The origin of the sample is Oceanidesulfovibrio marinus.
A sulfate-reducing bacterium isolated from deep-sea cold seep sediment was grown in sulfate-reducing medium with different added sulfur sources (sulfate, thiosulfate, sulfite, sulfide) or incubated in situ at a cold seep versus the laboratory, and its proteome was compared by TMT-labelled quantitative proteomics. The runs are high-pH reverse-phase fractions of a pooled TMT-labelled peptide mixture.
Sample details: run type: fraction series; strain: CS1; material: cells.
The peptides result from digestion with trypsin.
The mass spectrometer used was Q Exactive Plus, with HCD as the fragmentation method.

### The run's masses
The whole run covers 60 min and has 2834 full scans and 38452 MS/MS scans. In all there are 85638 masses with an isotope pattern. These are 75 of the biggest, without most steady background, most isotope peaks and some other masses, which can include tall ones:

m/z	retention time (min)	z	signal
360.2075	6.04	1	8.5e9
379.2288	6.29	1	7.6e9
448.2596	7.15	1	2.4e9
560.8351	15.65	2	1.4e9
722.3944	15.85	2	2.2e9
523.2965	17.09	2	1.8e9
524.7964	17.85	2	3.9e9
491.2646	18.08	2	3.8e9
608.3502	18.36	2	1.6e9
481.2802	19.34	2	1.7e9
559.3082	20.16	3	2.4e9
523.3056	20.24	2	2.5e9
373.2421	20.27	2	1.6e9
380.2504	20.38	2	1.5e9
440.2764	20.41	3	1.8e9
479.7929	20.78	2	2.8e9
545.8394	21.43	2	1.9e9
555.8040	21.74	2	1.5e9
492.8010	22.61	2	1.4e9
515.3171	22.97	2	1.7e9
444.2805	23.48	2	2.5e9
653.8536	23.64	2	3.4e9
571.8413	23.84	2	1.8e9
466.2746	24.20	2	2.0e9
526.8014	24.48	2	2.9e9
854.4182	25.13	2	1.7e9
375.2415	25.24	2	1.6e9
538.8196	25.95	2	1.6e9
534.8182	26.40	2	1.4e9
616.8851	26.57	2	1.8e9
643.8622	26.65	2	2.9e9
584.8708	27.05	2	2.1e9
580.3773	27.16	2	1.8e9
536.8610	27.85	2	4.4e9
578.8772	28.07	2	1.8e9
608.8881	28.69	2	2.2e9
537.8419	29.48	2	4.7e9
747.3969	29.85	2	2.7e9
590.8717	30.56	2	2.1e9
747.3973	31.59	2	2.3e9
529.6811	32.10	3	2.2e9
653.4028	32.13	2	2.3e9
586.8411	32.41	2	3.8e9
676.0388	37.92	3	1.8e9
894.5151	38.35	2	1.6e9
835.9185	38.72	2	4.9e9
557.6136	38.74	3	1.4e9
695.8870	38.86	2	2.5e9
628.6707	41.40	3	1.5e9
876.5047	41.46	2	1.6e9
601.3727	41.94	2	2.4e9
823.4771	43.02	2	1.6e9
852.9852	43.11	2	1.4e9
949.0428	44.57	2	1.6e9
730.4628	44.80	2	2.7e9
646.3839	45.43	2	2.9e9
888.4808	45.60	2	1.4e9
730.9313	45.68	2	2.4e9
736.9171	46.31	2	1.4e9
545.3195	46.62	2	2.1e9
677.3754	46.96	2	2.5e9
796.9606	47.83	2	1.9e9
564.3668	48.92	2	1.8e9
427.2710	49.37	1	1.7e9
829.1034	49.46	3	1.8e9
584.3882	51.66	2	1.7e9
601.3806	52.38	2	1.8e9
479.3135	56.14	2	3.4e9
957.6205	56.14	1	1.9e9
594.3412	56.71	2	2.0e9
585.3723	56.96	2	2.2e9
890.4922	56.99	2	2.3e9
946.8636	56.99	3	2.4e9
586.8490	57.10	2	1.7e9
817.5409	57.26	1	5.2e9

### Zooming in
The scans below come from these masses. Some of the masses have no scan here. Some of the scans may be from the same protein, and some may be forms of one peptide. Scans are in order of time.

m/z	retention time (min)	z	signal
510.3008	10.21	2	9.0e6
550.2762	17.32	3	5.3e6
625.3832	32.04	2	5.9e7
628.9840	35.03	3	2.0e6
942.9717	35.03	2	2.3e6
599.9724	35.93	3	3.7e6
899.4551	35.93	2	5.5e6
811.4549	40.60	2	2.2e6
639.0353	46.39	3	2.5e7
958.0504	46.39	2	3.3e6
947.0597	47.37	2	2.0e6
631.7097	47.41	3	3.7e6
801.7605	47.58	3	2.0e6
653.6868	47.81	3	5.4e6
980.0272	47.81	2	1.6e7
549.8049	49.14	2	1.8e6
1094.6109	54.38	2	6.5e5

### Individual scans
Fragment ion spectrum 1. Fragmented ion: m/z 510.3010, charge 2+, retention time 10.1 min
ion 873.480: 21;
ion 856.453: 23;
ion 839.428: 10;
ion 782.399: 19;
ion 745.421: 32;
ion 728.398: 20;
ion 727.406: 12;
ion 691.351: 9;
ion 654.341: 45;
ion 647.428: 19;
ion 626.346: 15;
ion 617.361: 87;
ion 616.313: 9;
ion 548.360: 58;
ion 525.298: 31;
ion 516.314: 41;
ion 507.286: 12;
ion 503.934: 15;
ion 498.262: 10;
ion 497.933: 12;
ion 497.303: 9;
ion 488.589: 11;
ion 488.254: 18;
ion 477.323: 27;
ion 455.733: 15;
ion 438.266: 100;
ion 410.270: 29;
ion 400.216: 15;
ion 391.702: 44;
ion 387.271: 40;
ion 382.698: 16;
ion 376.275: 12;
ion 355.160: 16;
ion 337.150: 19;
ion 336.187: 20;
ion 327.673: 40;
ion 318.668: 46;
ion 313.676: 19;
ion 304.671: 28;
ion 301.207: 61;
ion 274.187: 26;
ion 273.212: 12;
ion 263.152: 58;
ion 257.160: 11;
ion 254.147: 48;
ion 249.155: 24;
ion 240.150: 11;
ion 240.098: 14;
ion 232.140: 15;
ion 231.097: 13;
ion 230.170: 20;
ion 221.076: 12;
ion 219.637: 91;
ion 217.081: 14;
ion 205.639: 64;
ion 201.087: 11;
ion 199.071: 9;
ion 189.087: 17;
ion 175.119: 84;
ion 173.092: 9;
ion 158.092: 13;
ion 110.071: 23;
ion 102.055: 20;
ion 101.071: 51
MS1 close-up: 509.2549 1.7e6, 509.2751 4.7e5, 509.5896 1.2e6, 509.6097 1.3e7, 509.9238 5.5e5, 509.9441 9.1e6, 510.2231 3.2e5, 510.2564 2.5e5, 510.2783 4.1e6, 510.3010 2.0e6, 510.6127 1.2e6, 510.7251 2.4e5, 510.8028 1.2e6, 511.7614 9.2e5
Peaks accounted for:
mz,ion
376.275,y1 +K[+229.1629]
477.323,y2 +T
548.360,y3 +A
647.428,y4 +V
201.087,b2 +EA
355.160,b4-H2O
102.055,a1
173.092,a2
230.170,intact tag
Best hit: EAATVATK[+229.1629] (likely)

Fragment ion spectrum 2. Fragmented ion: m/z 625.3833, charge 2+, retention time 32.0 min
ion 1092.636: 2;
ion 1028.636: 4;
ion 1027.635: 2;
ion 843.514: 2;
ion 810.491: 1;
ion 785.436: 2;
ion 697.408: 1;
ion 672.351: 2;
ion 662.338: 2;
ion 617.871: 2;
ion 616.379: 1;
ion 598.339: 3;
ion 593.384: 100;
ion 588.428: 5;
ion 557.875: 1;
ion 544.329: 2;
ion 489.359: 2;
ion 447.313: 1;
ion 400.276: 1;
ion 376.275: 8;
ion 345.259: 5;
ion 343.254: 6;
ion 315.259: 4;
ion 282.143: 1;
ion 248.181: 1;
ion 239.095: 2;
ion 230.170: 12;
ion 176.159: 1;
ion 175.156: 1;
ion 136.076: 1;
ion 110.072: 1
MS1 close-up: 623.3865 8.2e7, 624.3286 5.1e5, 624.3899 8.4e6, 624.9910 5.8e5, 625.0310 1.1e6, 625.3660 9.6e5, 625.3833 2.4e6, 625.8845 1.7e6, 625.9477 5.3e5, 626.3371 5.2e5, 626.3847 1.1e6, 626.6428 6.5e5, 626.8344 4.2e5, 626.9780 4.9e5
Peaks accounted for:
mz,ion
376.275,y1 +K[+229.1629]
489.359,y2 +I
588.428,y3 +V
343.254,b1 +[+229.1629]-L
400.276,b2 +G
662.338,b4 +M[+15.9949]D
843.514,y6-CH4SO
598.339,b4-CH4SO
697.408,b5-CH4SO
810.491,b6-CH4SO
315.259,a1
593.384,p-CH4SO++
616.379,p-H2O++
230.170,intact tag
Best hit: [+229.1629]-LGM[+15.9949]DVIK[+229.1629] (confident)

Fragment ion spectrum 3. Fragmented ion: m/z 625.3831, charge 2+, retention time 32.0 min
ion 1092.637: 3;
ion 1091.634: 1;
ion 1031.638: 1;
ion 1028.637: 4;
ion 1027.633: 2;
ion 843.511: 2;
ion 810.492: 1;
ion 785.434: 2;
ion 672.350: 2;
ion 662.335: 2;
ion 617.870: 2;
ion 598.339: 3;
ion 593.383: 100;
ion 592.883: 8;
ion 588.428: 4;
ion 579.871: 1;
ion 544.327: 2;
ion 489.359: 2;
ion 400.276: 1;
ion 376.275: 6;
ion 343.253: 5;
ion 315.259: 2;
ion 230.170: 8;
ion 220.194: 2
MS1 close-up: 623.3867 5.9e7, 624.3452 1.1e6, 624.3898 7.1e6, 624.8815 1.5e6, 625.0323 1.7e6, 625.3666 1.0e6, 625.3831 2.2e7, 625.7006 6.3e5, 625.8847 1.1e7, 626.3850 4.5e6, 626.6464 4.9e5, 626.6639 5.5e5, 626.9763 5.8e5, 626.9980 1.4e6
Same precursor as scan 2 and at about the same time. The peaks in common include that scan's b1, b2, b4, y1, y2 and y3.
Peaks accounted for:
mz,ion
376.275,y1 +K[+229.1629]
489.359,y2 +I
588.428,y3 +V
343.253,b1 +[+229.1629]-L
400.276,b2 +G
662.335,b4 +M[+15.9949]D
843.511,y6-CH4SO
598.339,b4-CH4SO
810.492,b6-CH4SO
315.259,a1
593.383,p-CH4SO++
230.170,intact tag
Best hit: [+229.1629]-LGM[+15.9949]DVIK[+229.1629] (probable)

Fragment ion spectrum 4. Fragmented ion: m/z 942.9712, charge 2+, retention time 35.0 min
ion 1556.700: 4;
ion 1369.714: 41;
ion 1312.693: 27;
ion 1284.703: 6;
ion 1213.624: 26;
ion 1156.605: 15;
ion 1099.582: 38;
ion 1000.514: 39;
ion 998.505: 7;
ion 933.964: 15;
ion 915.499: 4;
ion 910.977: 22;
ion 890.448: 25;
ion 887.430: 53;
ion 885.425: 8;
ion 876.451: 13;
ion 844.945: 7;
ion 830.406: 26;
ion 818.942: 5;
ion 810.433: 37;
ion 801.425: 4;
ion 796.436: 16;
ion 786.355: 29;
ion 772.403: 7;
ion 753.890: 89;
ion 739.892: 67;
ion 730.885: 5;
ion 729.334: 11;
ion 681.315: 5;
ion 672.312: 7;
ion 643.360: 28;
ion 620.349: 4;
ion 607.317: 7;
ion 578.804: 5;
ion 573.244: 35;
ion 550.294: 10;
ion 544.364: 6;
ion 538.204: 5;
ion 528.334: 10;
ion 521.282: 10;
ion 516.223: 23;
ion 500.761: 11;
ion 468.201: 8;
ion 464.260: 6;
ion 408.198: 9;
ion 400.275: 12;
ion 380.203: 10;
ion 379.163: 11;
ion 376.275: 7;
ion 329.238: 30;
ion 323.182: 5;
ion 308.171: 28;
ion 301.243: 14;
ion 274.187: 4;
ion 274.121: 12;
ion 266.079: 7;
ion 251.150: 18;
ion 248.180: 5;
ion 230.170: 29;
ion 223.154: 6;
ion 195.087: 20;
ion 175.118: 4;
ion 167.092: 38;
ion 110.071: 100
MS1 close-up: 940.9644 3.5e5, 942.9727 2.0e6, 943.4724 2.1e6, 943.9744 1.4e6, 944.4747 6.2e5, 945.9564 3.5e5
Peaks accounted for:
mz,ion
266.079,y2 +C[+57.0215]S
379.163,y3 +L
516.223,y4 +H
573.244,y5 +G
672.312,y6 +V
729.334,y7 +G
786.355,y8 +G
885.425,y9 +V
998.505,y10 +I
1556.700,y15
329.238,b1 +[+229.1629]-V
400.275,b2 +A
528.334,b3 +Q
643.360,b4 +D
772.403,b5 +E
887.430,b6 +D
1000.514,b7 +I
1099.582,b8 +V
1156.605,b9 +G
1213.624,b10 +G
1312.693,b11 +V
1369.714,b12 +G
753.890,b13++ +H
810.433,b14++ +L
890.448,b15++ +C[+57.0215]
801.425,b14-H2O++
301.243,a1
1284.703,a11
933.964,p-H2O++
167.092,internal GH-CO
195.087,internal GH
223.154,internal HL-CO
251.150,internal HL
274.121,internal LC[+57.0215]
308.171,internal GHL
468.201,internal GHLC[+57.0215]
110.071,imm H
230.170,intact tag
Best hit: [+229.1629]-VAQDEDIVGGVGHLC[+57.0215]S (confident)

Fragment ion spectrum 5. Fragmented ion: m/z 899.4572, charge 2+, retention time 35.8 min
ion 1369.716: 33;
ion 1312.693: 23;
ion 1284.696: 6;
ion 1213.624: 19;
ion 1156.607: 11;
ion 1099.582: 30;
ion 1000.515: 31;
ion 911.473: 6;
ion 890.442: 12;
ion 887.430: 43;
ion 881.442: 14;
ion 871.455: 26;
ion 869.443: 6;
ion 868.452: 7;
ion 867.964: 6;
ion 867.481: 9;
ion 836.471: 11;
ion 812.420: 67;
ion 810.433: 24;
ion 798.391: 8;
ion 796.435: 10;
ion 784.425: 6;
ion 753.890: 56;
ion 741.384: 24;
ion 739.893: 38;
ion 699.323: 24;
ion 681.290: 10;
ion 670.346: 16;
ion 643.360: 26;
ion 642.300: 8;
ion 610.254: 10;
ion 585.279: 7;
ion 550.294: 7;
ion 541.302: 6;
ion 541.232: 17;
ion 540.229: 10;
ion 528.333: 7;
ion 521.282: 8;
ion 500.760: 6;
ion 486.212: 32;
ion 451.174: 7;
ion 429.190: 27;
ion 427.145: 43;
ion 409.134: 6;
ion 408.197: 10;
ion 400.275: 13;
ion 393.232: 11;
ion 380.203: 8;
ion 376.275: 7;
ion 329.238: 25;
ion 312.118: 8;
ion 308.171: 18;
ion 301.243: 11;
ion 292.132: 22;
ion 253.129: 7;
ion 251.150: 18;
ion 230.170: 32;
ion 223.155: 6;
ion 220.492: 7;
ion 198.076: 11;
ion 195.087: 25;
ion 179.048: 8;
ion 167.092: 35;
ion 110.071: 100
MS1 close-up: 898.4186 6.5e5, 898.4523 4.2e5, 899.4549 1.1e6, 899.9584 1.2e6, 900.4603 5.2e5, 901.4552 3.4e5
Against scan 4, this peptide measures about 87.03 Da lighter. Recurring here: that scan's b7, b8, b9, b10, b11, b12, b13++ and b14++. Moved by the same mass: scan 4's y2 to 179.048 (y1 here), y3 to 292.132 (y2 here), y4 to 429.190 (y3 here), y5 to 486.212 (y4 here), y6 to 585.279 (y5 here).
Peaks accounted for:
mz,ion
179.048,y1 +C[+57.0215]
292.132,y2 +L
429.190,y3 +H
486.212,y4 +G
585.279,y5 +V
642.300,y6 +G
699.323,y7 +G
798.391,y8 +V
911.473,y9 +I
329.238,b1 +[+229.1629]-V
400.275,b2 +A
528.333,b3 +Q
643.360,b4 +D
887.430,b6 +ED
1000.515,b7 +I
1099.582,b8 +V
1156.607,b9 +G
1213.624,b10 +G
1312.693,b11 +V
1369.716,b12 +G
753.890,b13++ +H
810.433,b14++ +L
301.243,a1
1284.696,a11
890.442,p-H2O++
167.092,internal GH-CO
195.087,internal GH
223.155,internal HL-CO
251.150,internal HL
308.171,internal GHL
110.071,imm H
230.170,intact tag
Best hit: [+229.1629]-VAQDEDIVGGVGHLC[+57.0215] (confident)

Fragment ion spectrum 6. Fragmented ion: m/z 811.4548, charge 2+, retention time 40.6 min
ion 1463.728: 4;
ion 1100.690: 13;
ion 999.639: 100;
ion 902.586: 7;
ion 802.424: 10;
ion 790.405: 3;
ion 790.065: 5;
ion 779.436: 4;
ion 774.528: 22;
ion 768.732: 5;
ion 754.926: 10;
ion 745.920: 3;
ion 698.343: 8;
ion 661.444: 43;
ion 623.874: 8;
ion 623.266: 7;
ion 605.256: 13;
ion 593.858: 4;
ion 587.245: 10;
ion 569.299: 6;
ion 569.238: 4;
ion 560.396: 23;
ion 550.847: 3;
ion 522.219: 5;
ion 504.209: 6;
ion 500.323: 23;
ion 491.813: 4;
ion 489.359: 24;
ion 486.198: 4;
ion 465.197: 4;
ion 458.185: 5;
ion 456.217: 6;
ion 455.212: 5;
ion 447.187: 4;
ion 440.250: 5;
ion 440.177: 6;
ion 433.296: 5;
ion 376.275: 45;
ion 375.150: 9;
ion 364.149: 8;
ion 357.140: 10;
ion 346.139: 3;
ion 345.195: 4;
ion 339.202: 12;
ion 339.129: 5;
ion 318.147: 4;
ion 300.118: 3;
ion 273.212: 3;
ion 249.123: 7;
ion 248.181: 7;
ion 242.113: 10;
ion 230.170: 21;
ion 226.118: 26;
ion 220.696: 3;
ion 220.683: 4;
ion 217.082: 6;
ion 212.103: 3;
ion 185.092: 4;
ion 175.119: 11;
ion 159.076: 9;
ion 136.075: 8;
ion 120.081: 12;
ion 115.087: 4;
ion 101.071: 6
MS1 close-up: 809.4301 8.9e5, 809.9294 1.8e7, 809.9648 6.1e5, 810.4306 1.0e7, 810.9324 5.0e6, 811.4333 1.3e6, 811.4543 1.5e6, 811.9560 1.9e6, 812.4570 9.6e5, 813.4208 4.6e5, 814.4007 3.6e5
Peaks accounted for:
mz,ion
376.275,y1 +K[+229.1629]
489.359,y2 +L
560.396,y3 +A
661.444,y4 +T
774.528,y5 +L
902.586,y6 +Q
999.639,y7 +P
500.323,y7++
1100.690,y8 +T
550.847,y8++
159.076,b2 +GT
375.150,b4 +TD
522.219,b5 +F
623.266,b6 +T
491.813,y7-NH3++
242.113,b3-H2O
357.140,b4-H2O
504.209,b5-H2O
605.256,b6-H2O
217.082,internal TD
226.118,internal PQ
249.123,internal FT
339.202,internal PQL
346.139,internal TDF-H2O
364.149,internal TDF
440.250,internal TPQL
465.197,internal TTDF
101.071,imm Q
120.081,imm F
230.170,intact tag
Best hit: GTTDFTPQLTALK[+229.1629] (confident)

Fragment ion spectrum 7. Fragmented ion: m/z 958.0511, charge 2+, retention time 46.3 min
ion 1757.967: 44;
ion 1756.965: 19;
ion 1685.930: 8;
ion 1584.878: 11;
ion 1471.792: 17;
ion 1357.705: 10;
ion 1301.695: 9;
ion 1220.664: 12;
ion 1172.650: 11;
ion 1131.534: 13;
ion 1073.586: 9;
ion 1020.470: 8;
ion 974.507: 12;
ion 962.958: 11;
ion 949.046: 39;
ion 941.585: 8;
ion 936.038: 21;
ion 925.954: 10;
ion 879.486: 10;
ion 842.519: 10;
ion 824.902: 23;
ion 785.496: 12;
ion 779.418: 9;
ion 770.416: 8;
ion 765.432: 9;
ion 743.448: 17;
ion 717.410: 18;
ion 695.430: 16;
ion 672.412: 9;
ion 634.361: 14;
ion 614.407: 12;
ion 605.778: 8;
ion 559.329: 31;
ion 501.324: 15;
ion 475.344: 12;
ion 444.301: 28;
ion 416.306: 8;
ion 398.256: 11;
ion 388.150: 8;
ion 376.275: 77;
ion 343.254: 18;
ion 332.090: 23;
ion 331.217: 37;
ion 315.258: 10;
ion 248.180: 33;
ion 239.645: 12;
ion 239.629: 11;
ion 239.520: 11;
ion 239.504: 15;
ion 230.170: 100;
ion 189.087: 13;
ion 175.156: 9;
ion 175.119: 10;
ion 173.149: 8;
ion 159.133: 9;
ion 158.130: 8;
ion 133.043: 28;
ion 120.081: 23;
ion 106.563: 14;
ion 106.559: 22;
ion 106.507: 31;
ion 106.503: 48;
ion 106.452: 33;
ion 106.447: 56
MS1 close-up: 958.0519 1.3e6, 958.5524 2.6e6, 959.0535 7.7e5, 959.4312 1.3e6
Peaks accounted for:
mz,ion
376.275,y1 +K[+229.1629]
475.344,y2 +V
695.430,y4 +GY
974.507,y7 +GAE[+21.9819]
1073.586,y8 +V
1172.650,y9 +V
1301.695,y10 +E
1471.792,y12 +GL
1584.878,y13 +I
331.217,b1 +[+229.1629]-T
444.301,b2 +I
501.324,b3 +G
614.407,b4 +L
743.448,b5 +E
842.519,b6 +V
941.585,b7 +V
1220.664,b10 +GAE[+21.9819]
416.306,a2
949.046,p-H2O++
230.170,intact tag
Best hit: [+229.1629]-TIGLEVVGAEGYVK[+229.1629], carrying a sodium ion in place of a proton (+21.982 Da) at an undetermined site (probable)

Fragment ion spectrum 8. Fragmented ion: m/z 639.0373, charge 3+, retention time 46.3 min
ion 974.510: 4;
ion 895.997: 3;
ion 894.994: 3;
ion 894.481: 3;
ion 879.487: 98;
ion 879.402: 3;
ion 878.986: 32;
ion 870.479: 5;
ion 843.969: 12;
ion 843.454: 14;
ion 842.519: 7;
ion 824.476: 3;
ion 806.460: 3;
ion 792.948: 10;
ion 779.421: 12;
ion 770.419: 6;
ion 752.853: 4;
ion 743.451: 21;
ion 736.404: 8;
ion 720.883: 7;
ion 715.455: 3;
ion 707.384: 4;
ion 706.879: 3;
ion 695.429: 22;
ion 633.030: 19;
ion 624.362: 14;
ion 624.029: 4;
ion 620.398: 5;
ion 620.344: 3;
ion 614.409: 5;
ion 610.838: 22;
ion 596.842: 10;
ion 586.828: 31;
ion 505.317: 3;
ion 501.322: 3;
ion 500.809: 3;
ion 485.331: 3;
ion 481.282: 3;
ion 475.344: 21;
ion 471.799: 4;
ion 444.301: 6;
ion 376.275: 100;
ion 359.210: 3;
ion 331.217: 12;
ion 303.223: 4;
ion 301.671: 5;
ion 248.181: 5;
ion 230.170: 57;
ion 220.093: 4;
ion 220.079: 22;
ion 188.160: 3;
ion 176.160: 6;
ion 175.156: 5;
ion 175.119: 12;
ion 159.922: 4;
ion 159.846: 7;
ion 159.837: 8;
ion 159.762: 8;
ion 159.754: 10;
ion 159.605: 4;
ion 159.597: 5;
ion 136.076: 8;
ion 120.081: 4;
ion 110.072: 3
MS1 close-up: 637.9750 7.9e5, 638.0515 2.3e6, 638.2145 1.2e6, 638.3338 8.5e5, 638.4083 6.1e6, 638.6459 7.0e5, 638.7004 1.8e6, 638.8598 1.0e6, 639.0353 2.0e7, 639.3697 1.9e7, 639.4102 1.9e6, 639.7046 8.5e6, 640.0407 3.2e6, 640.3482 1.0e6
Same neutral mass as scan 7, in a different charge state and at about the same time. The peaks in common include that scan's b3, b4, b5, b6, y1, y2, y4 and y7.
Peaks accounted for:
mz,ion
376.275,y1 +K[+229.1629]
475.344,y2 +V
695.429,y4 +GY
974.510,y7 +GAE[+21.9819]
586.828,y9++ +VV
736.404,y12++ +GLE
792.948,y13++ +I
331.217,b1 +[+229.1629]-T
444.301,b2 +I
501.322,b3 +G
614.409,b4 +L
743.451,b5 +E
842.519,b6 +V
620.398,y3-H2O
303.223,a1
715.455,a5
633.030,p-H2O+++
136.076,imm Y
230.170,intact tag
Best hit: [+229.1629]-TIGLEVVGAEGYVK[+229.1629] plus a sodium ion in place of a proton (+21.982 Da), site not determined (probable)

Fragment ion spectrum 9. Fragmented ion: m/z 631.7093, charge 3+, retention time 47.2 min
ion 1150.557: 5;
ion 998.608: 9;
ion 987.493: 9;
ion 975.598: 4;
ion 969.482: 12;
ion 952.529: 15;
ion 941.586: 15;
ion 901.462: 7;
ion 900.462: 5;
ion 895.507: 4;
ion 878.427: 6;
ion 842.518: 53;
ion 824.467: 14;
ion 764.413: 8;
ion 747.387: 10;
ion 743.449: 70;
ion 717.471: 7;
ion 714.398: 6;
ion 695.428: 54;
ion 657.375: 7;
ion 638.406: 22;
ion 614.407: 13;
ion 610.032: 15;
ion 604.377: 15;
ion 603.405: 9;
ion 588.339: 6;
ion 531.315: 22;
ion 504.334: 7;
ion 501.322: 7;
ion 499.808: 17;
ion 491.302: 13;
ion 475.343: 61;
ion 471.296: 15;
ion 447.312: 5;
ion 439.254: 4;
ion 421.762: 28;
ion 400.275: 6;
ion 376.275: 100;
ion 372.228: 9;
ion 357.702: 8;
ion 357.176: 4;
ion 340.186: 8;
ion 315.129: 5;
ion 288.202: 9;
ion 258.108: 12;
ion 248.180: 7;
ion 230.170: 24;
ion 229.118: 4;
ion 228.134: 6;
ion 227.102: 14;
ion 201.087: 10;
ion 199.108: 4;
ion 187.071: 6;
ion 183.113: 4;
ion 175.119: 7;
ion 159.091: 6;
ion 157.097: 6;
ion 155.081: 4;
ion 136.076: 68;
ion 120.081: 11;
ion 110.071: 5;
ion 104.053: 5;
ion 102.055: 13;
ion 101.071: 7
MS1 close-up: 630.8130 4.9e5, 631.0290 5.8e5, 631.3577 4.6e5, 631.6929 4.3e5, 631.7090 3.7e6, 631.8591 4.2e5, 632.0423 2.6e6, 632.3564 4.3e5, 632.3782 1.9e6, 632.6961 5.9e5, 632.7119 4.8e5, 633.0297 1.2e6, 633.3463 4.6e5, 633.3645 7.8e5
Relative to scan 7, the neutral mass is about 21.98 Da lighter. Shared peaks include scan 7's b3, b4, b5, b6, b7, y1, y2 and y4. Moved by the same mass: scan 7's y7 to 952.529.
Peaks accounted for:
mz,ion
376.275,y1 +K[+229.1629]
475.343,y2 +V
638.406,y3 +Y
695.428,y4 +G
824.467,y5 +E
895.507,y6 +A
952.529,y7 +G
501.322,b3 +[+229.1629]-TIG
614.407,b4 +L
743.449,b5 +E
842.518,b6 +V
941.586,b7 +V
998.608,b8 +G
439.254,y6-H2O++
157.097,internal VG
187.071,internal EG
201.087,internal AE
228.134,internal VGA
229.118,internal EV
258.108,internal GAE
315.129,internal GAEG
357.176,internal VGAE
102.055,imm E
136.076,imm Y
230.170,intact tag
Best hit: [+229.1629]-TIGLEVVGAEGYVK[+229.1629] (confident)

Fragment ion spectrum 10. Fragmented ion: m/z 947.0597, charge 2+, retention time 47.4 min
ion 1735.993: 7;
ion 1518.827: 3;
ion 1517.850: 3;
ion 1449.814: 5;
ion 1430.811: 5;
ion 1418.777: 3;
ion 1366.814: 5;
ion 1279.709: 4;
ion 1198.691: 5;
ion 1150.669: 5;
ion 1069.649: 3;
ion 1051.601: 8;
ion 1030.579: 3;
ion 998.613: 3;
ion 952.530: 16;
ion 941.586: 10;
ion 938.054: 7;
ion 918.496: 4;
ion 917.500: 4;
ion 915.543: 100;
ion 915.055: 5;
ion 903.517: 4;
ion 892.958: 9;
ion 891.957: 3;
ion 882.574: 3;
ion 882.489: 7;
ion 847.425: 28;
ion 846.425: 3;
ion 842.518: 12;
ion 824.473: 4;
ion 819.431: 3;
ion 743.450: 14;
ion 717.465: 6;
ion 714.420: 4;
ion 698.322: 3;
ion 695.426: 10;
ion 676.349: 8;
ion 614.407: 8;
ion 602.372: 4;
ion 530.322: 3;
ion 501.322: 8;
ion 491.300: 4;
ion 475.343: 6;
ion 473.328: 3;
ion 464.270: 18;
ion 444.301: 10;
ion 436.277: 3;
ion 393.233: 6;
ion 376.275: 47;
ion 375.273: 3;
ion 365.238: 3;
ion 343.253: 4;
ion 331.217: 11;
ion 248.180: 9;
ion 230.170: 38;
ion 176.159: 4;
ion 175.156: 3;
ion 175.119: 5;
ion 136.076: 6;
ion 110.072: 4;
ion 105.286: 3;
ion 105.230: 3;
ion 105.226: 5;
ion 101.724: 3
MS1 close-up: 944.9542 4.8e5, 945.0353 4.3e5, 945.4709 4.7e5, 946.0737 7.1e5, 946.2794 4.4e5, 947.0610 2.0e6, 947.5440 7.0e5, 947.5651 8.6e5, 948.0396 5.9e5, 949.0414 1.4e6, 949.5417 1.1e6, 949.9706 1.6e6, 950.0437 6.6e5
The same neutral mass as scan 9, in a different charge state and at about the same time. Recurring here: that scan's b6, b7, b8, y1, y2, y4, y5 and y7.
Peaks accounted for:
mz,ion
376.275,y1 +K[+229.1629]
475.343,y2 +V
695.426,y4 +GY
824.473,y5 +E
952.530,y7 +GA
1051.601,y8 +V
1150.669,y9 +V
1279.709,y10 +E
1449.814,y12 +GL
331.217,b1 +[+229.1629]-T
444.301,b2 +I
501.322,b3 +G
614.407,b4 +L
743.450,b5 +E
842.518,b6 +V
941.586,b7 +V
998.613,b8 +G
1069.649,b9 +A
1198.691,b10 +E
1418.777,b12 +GY
1517.850,b13 +V
473.328,a3
938.054,p-H2O++
136.076,imm Y
230.170,intact tag
Best hit: [+229.1629]-TIGLEVVGAEGYVK[+229.1629] (confident)

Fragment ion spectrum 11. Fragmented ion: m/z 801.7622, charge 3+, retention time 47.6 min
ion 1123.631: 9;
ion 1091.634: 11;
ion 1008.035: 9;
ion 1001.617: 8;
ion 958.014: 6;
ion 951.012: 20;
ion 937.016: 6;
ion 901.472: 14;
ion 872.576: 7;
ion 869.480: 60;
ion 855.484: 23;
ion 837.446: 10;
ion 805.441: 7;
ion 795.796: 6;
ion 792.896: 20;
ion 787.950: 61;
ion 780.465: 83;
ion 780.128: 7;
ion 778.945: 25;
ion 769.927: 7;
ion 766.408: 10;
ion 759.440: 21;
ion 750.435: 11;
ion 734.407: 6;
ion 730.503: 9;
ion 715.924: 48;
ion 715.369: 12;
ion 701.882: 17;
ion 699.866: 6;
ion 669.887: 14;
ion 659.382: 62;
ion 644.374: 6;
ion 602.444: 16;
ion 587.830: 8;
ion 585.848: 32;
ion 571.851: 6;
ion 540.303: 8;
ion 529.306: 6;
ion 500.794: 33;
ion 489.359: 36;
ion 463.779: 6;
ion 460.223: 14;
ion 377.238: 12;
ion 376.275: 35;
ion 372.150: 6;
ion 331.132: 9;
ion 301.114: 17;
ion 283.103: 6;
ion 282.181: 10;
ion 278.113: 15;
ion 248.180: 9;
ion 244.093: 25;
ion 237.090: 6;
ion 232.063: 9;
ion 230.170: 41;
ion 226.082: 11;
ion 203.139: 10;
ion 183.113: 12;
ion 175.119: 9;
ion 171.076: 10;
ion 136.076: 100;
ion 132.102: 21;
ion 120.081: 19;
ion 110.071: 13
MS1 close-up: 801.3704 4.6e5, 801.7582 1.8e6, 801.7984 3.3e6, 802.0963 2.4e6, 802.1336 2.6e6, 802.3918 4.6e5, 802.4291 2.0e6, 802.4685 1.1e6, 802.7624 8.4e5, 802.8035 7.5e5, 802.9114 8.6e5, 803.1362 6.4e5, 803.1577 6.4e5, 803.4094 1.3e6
Peaks accounted for:
mz,ion
132.102,y1 +L
203.139,y2 +A
500.794,b5++
529.306,b6++ +G
585.848,b7++ +L
659.382,b8++ +F
715.924,b9++ +I
759.440,b10++ +S
787.950,b11++ +G
869.480,b12++ +Y
951.012,b13++ +Y
1008.035,b14++ +N
750.435,b10-H2O++
778.945,b11-H2O++
226.082,internal NE-H2O
244.093,internal NE
278.113,internal YN
283.103,internal NEG-H2O
301.114,internal NEG
372.150,internal NEGA
120.081,imm F
136.076,imm Y
230.170,intact tag
Best hit: [+229.1629]-SK[+229.1629]NPDGLFISGYYNEGAL (confident)

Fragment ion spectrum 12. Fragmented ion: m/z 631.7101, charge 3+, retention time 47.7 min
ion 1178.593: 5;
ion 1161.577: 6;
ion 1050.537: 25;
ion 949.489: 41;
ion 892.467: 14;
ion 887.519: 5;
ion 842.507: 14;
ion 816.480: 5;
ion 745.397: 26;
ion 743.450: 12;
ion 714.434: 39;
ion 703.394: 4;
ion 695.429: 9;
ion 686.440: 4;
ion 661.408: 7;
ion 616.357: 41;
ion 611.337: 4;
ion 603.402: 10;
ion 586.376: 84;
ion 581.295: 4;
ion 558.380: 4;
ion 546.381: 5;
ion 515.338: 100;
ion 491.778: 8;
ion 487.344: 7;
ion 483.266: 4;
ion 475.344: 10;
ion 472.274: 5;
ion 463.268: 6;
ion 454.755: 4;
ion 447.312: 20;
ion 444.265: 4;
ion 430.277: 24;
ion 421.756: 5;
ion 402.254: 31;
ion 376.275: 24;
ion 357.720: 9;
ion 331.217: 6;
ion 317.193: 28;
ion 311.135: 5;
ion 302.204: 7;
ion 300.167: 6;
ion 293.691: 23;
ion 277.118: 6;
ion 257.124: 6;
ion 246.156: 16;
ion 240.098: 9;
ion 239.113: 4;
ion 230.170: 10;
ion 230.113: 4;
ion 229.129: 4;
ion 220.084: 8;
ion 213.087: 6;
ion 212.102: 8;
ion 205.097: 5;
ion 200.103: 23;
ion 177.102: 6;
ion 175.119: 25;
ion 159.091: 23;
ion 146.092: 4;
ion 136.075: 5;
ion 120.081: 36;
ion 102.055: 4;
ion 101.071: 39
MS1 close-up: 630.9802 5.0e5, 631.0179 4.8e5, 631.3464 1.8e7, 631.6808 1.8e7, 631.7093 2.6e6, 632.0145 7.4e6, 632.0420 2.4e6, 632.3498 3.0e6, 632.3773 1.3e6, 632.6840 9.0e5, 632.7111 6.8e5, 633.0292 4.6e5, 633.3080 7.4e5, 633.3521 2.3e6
The same precursor as scan 9. The peaks in common include that scan's b5, y1, y2 and y4.
Peaks accounted for:
mz,ion
376.275,y1 +K[+229.1629]
475.344,y2 +V
695.429,y4 +GY
331.217,b1 +[+229.1629]-T
743.450,b5
102.055,imm E
136.075,imm Y
230.170,intact tag
Best hit: [+229.1629]-TIGLEVVGAEGYVK[+229.1629] (probable)
Probably co-isolated: [+229.1629]-TALAQQTGFEWLAAR (3+), giving y1 175.119, y2 246.156, y3 317.193, b2 402.254, y4 430.277, b3 515.338, b4 586.376, y5 616.357, b5 714.434, y6 745.397, y7 892.467, y8 949.489, y9 1050.537, y10 1178.593

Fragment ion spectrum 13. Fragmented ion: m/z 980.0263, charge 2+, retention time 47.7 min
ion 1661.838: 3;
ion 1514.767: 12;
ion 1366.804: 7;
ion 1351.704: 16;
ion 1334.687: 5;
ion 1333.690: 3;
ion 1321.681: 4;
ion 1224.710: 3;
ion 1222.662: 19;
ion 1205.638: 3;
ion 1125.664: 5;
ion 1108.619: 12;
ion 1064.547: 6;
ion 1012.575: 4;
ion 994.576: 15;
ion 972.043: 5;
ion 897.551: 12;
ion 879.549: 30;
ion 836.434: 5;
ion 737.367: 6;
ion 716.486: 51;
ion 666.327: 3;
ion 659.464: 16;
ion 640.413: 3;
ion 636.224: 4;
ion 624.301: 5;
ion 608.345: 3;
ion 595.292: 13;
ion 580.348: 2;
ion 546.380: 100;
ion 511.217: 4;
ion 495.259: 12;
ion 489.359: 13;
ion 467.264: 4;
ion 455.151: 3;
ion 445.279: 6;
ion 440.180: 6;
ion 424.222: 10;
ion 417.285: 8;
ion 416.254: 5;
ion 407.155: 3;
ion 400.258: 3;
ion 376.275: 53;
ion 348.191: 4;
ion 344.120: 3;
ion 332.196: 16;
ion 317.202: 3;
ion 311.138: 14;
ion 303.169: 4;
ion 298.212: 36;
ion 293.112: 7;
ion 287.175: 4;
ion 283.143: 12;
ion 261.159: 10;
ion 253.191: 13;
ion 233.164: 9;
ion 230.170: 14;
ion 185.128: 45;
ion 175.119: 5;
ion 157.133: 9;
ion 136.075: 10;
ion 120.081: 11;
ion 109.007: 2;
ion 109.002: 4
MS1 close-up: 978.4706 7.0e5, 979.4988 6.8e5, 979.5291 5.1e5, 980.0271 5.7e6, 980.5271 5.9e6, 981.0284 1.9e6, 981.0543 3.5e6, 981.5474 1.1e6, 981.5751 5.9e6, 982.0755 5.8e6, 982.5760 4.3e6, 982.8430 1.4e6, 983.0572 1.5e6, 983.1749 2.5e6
Peaks accounted for:
mz,ion
376.275,y1 +K[+229.1629]
489.359,y2 +L
546.380,y3 +G
659.464,y4 +I
716.486,y5 +G
879.549,y6 +Y
994.576,y7 +D
1108.619,y8 +N
1222.662,y9 +N
1351.704,y10 +E
1514.767,y11 +Y
1661.838,y12 +F
185.128,b2 +IA
298.212,b3 +I
445.279,b4 +F
608.345,b5 +Y
1205.638,y9-NH3
1333.690,y10-H2O
1334.687,y10-NH3
157.133,a2
417.285,a4
580.348,a5
233.164,internal IF-CO
261.159,internal IF
283.143,internal FY-CO
293.112,internal YE
311.138,internal FY
332.196,internal AIF
344.120,internal NND
407.155,internal YEN
424.222,internal IFY
440.180,internal FYE
495.259,internal AIFY
120.081,imm F
136.075,imm Y
230.170,intact tag
Best hit: IAIFYENNDYGIGLK[+229.1629] (confident)

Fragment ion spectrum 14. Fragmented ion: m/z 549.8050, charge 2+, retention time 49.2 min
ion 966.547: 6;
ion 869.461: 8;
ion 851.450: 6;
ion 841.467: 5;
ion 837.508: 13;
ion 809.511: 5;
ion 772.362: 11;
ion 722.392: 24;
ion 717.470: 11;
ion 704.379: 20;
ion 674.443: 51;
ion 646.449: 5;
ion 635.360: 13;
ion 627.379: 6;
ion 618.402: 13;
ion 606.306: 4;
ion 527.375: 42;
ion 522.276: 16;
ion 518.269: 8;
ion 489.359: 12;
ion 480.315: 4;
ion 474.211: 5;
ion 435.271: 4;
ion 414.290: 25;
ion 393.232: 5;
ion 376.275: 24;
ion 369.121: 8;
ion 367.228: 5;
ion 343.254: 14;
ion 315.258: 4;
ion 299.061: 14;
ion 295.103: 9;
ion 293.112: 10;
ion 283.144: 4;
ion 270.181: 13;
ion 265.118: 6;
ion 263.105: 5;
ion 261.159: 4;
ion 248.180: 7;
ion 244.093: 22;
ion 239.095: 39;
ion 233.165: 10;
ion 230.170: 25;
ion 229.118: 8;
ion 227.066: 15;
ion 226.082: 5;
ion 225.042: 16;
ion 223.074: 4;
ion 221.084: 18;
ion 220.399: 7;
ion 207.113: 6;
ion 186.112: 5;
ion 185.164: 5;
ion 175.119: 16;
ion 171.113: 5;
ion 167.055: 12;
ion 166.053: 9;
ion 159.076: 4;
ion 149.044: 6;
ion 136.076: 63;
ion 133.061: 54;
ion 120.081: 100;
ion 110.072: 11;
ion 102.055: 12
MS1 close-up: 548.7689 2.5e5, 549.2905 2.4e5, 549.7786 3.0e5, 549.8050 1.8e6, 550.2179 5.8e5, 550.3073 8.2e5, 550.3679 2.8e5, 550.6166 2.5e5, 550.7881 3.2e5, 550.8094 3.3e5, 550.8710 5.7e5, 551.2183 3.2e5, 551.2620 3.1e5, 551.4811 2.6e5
Peaks accounted for:
mz,ion
133.061,y1 +N
343.254,b1 +[+229.1629]-I
414.290,b2 +A
527.375,b3 +I
674.443,b4 +F
837.508,b5 +Y
966.547,b6 +E
244.093,y2-H2O
315.258,a1
646.449,a4
809.511,a5
233.165,internal IF-CO
261.159,internal IF
265.118,internal YE-CO
293.112,internal YE
102.055,imm E
120.081,imm F
136.076,imm Y
230.170,intact tag
Best hit: [+229.1629]-IAIFYEN (confident)

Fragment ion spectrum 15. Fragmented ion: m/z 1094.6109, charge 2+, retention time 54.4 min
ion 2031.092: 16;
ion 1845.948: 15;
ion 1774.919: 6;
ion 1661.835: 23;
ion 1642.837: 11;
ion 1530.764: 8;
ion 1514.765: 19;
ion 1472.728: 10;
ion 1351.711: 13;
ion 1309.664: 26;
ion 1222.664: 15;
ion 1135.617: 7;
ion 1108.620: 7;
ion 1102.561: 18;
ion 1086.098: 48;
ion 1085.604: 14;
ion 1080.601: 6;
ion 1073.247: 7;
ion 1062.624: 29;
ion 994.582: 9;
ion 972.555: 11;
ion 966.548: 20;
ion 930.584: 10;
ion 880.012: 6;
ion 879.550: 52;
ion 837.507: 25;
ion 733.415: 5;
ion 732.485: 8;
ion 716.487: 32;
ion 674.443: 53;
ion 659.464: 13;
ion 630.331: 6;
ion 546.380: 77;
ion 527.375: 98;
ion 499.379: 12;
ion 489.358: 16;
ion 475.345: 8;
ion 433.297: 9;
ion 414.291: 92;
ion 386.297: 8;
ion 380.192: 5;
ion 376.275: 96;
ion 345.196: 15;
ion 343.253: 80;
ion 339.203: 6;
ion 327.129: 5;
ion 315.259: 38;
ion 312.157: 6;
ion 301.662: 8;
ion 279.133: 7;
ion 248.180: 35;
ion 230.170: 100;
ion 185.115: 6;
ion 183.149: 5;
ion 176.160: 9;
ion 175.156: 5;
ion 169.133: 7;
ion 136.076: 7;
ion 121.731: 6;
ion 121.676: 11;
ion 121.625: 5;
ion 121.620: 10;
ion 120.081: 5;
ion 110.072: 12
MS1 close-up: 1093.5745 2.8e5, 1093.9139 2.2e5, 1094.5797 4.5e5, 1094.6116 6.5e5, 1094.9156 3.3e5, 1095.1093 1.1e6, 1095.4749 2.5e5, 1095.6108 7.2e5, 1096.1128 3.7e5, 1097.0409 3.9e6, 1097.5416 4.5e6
Relative to scan 13, the neutral mass is about 229.17 Da heavier. Recurring here: that scan's y5, y6, y7, y8, y9, y10, y11 and y12. Shifted by that mass: that scan's b2 to 414.291, b3 to 527.375, b4 to 674.443, b5 to 837.507.
Peaks accounted for:
mz,ion
376.275,y1 +K[+229.1629]
489.358,y2 +L
546.380,y3 +G
659.464,y4 +I
716.487,y5 +G
879.550,y6 +Y
994.582,y7 +D
1108.620,y8 +N
1222.664,y9 +N
1351.711,y10 +E
1514.765,y11 +Y
1661.835,y12 +F
1774.919,y13 +I
1845.948,y14 +A
343.253,b1 +[+229.1629]-I
414.291,b2 +A
527.375,b3 +I
674.443,b4 +F
837.507,b5 +Y
966.548,b6 +E
1080.601,b7 +N
1309.664,b9 +ND
1472.728,b10 +Y
1642.837,b12 +GI
315.259,a1
386.297,a2
499.379,a3
1085.604,p-H2O++
1086.098,p-NH3++
120.081,imm F
136.076,imm Y
230.170,intact tag
Best hit: [+229.1629]-IAIFYENNDYGIGLK[+229.1629] (confident)

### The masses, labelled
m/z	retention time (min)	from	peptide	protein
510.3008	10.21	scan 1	EAATVATK[+229.1629] (uncertain)	Branched-chain amino acid ABC transporter substrate-binding protein (A0ABX6NFS6), if the peptide is right
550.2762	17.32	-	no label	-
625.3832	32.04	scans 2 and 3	[+229.1629]-LGM[+15.9949]DVIK[+229.1629]	Branched-chain amino acid ABC transporter substrate-binding protein (A0ABX6NFS6)
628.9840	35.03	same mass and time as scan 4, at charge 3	[+229.1629]-VAQDEDIVGGVGHLC[+57.0215]S	Branched-chain amino acid ABC transporter substrate-binding protein (A0ABX6NFS6)
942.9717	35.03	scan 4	[+229.1629]-VAQDEDIVGGVGHLC[+57.0215]S	Branched-chain amino acid ABC transporter substrate-binding protein (A0ABX6NFS6)
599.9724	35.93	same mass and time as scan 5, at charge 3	[+229.1629]-VAQDEDIVGGVGHLC[+57.0215]	Branched-chain amino acid ABC transporter substrate-binding protein (A0ABX6NFS6)
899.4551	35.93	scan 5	[+229.1629]-VAQDEDIVGGVGHLC[+57.0215]	Branched-chain amino acid ABC transporter substrate-binding protein (A0ABX6NFS6)
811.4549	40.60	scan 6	GTTDFTPQLTALK[+229.1629]	Branched-chain amino acid ABC transporter substrate-binding protein (A0ABX6NFS6)
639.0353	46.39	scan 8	[+229.1629]-TIGLEVVGAEGYVK[+229.1629] with a sodium ion in place of a proton (+21.982 Da) (unlocalised)	Branched-chain amino acid ABC transporter substrate-binding protein (A0ABX6NFS6)
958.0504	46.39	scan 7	[+229.1629]-TIGLEVVGAEGYVK[+229.1629], carrying a sodium ion in place of a proton (+21.982 Da) at an undetermined site	Branched-chain amino acid ABC transporter substrate-binding protein (A0ABX6NFS6)
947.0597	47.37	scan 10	[+229.1629]-TIGLEVVGAEGYVK[+229.1629]	Branched-chain amino acid ABC transporter substrate-binding protein (A0ABX6NFS6)
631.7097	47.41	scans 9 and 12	[+229.1629]-TIGLEVVGAEGYVK[+229.1629]	Branched-chain amino acid ABC transporter substrate-binding protein (A0ABX6NFS6)
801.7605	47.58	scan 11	[+229.1629]-SK[+229.1629]NPDGLFISGYYNEGAL	Branched-chain amino acid ABC transporter substrate-binding protein (A0ABX6NFS6)
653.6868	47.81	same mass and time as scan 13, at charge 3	IAIFYENNDYGIGLK[+229.1629]	Branched-chain amino acid ABC transporter substrate-binding protein (A0ABX6NFS6)
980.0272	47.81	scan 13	IAIFYENNDYGIGLK[+229.1629]	Branched-chain amino acid ABC transporter substrate-binding protein (A0ABX6NFS6)
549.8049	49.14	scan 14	[+229.1629]-IAIFYEN	Branched-chain amino acid ABC transporter substrate-binding protein (A0ABX6NFS6)
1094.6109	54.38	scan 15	[+229.1629]-IAIFYENNDYGIGLK[+229.1629]	Branched-chain amino acid ABC transporter substrate-binding protein (A0ABX6NFS6)

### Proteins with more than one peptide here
- Scans 2, 3, 4, 5, 6, 7, 8, 9, 10, 11, 12, 13, 14 and 15: 8 peptides of Branched-chain amino acid ABC transporter substrate-binding protein (E8L03_05720, A0ABX6NFS6). These scans cover residues 89-104, 171-185, 194-238 and 246-252 of its 383 residues. Scan 1 may belong here too.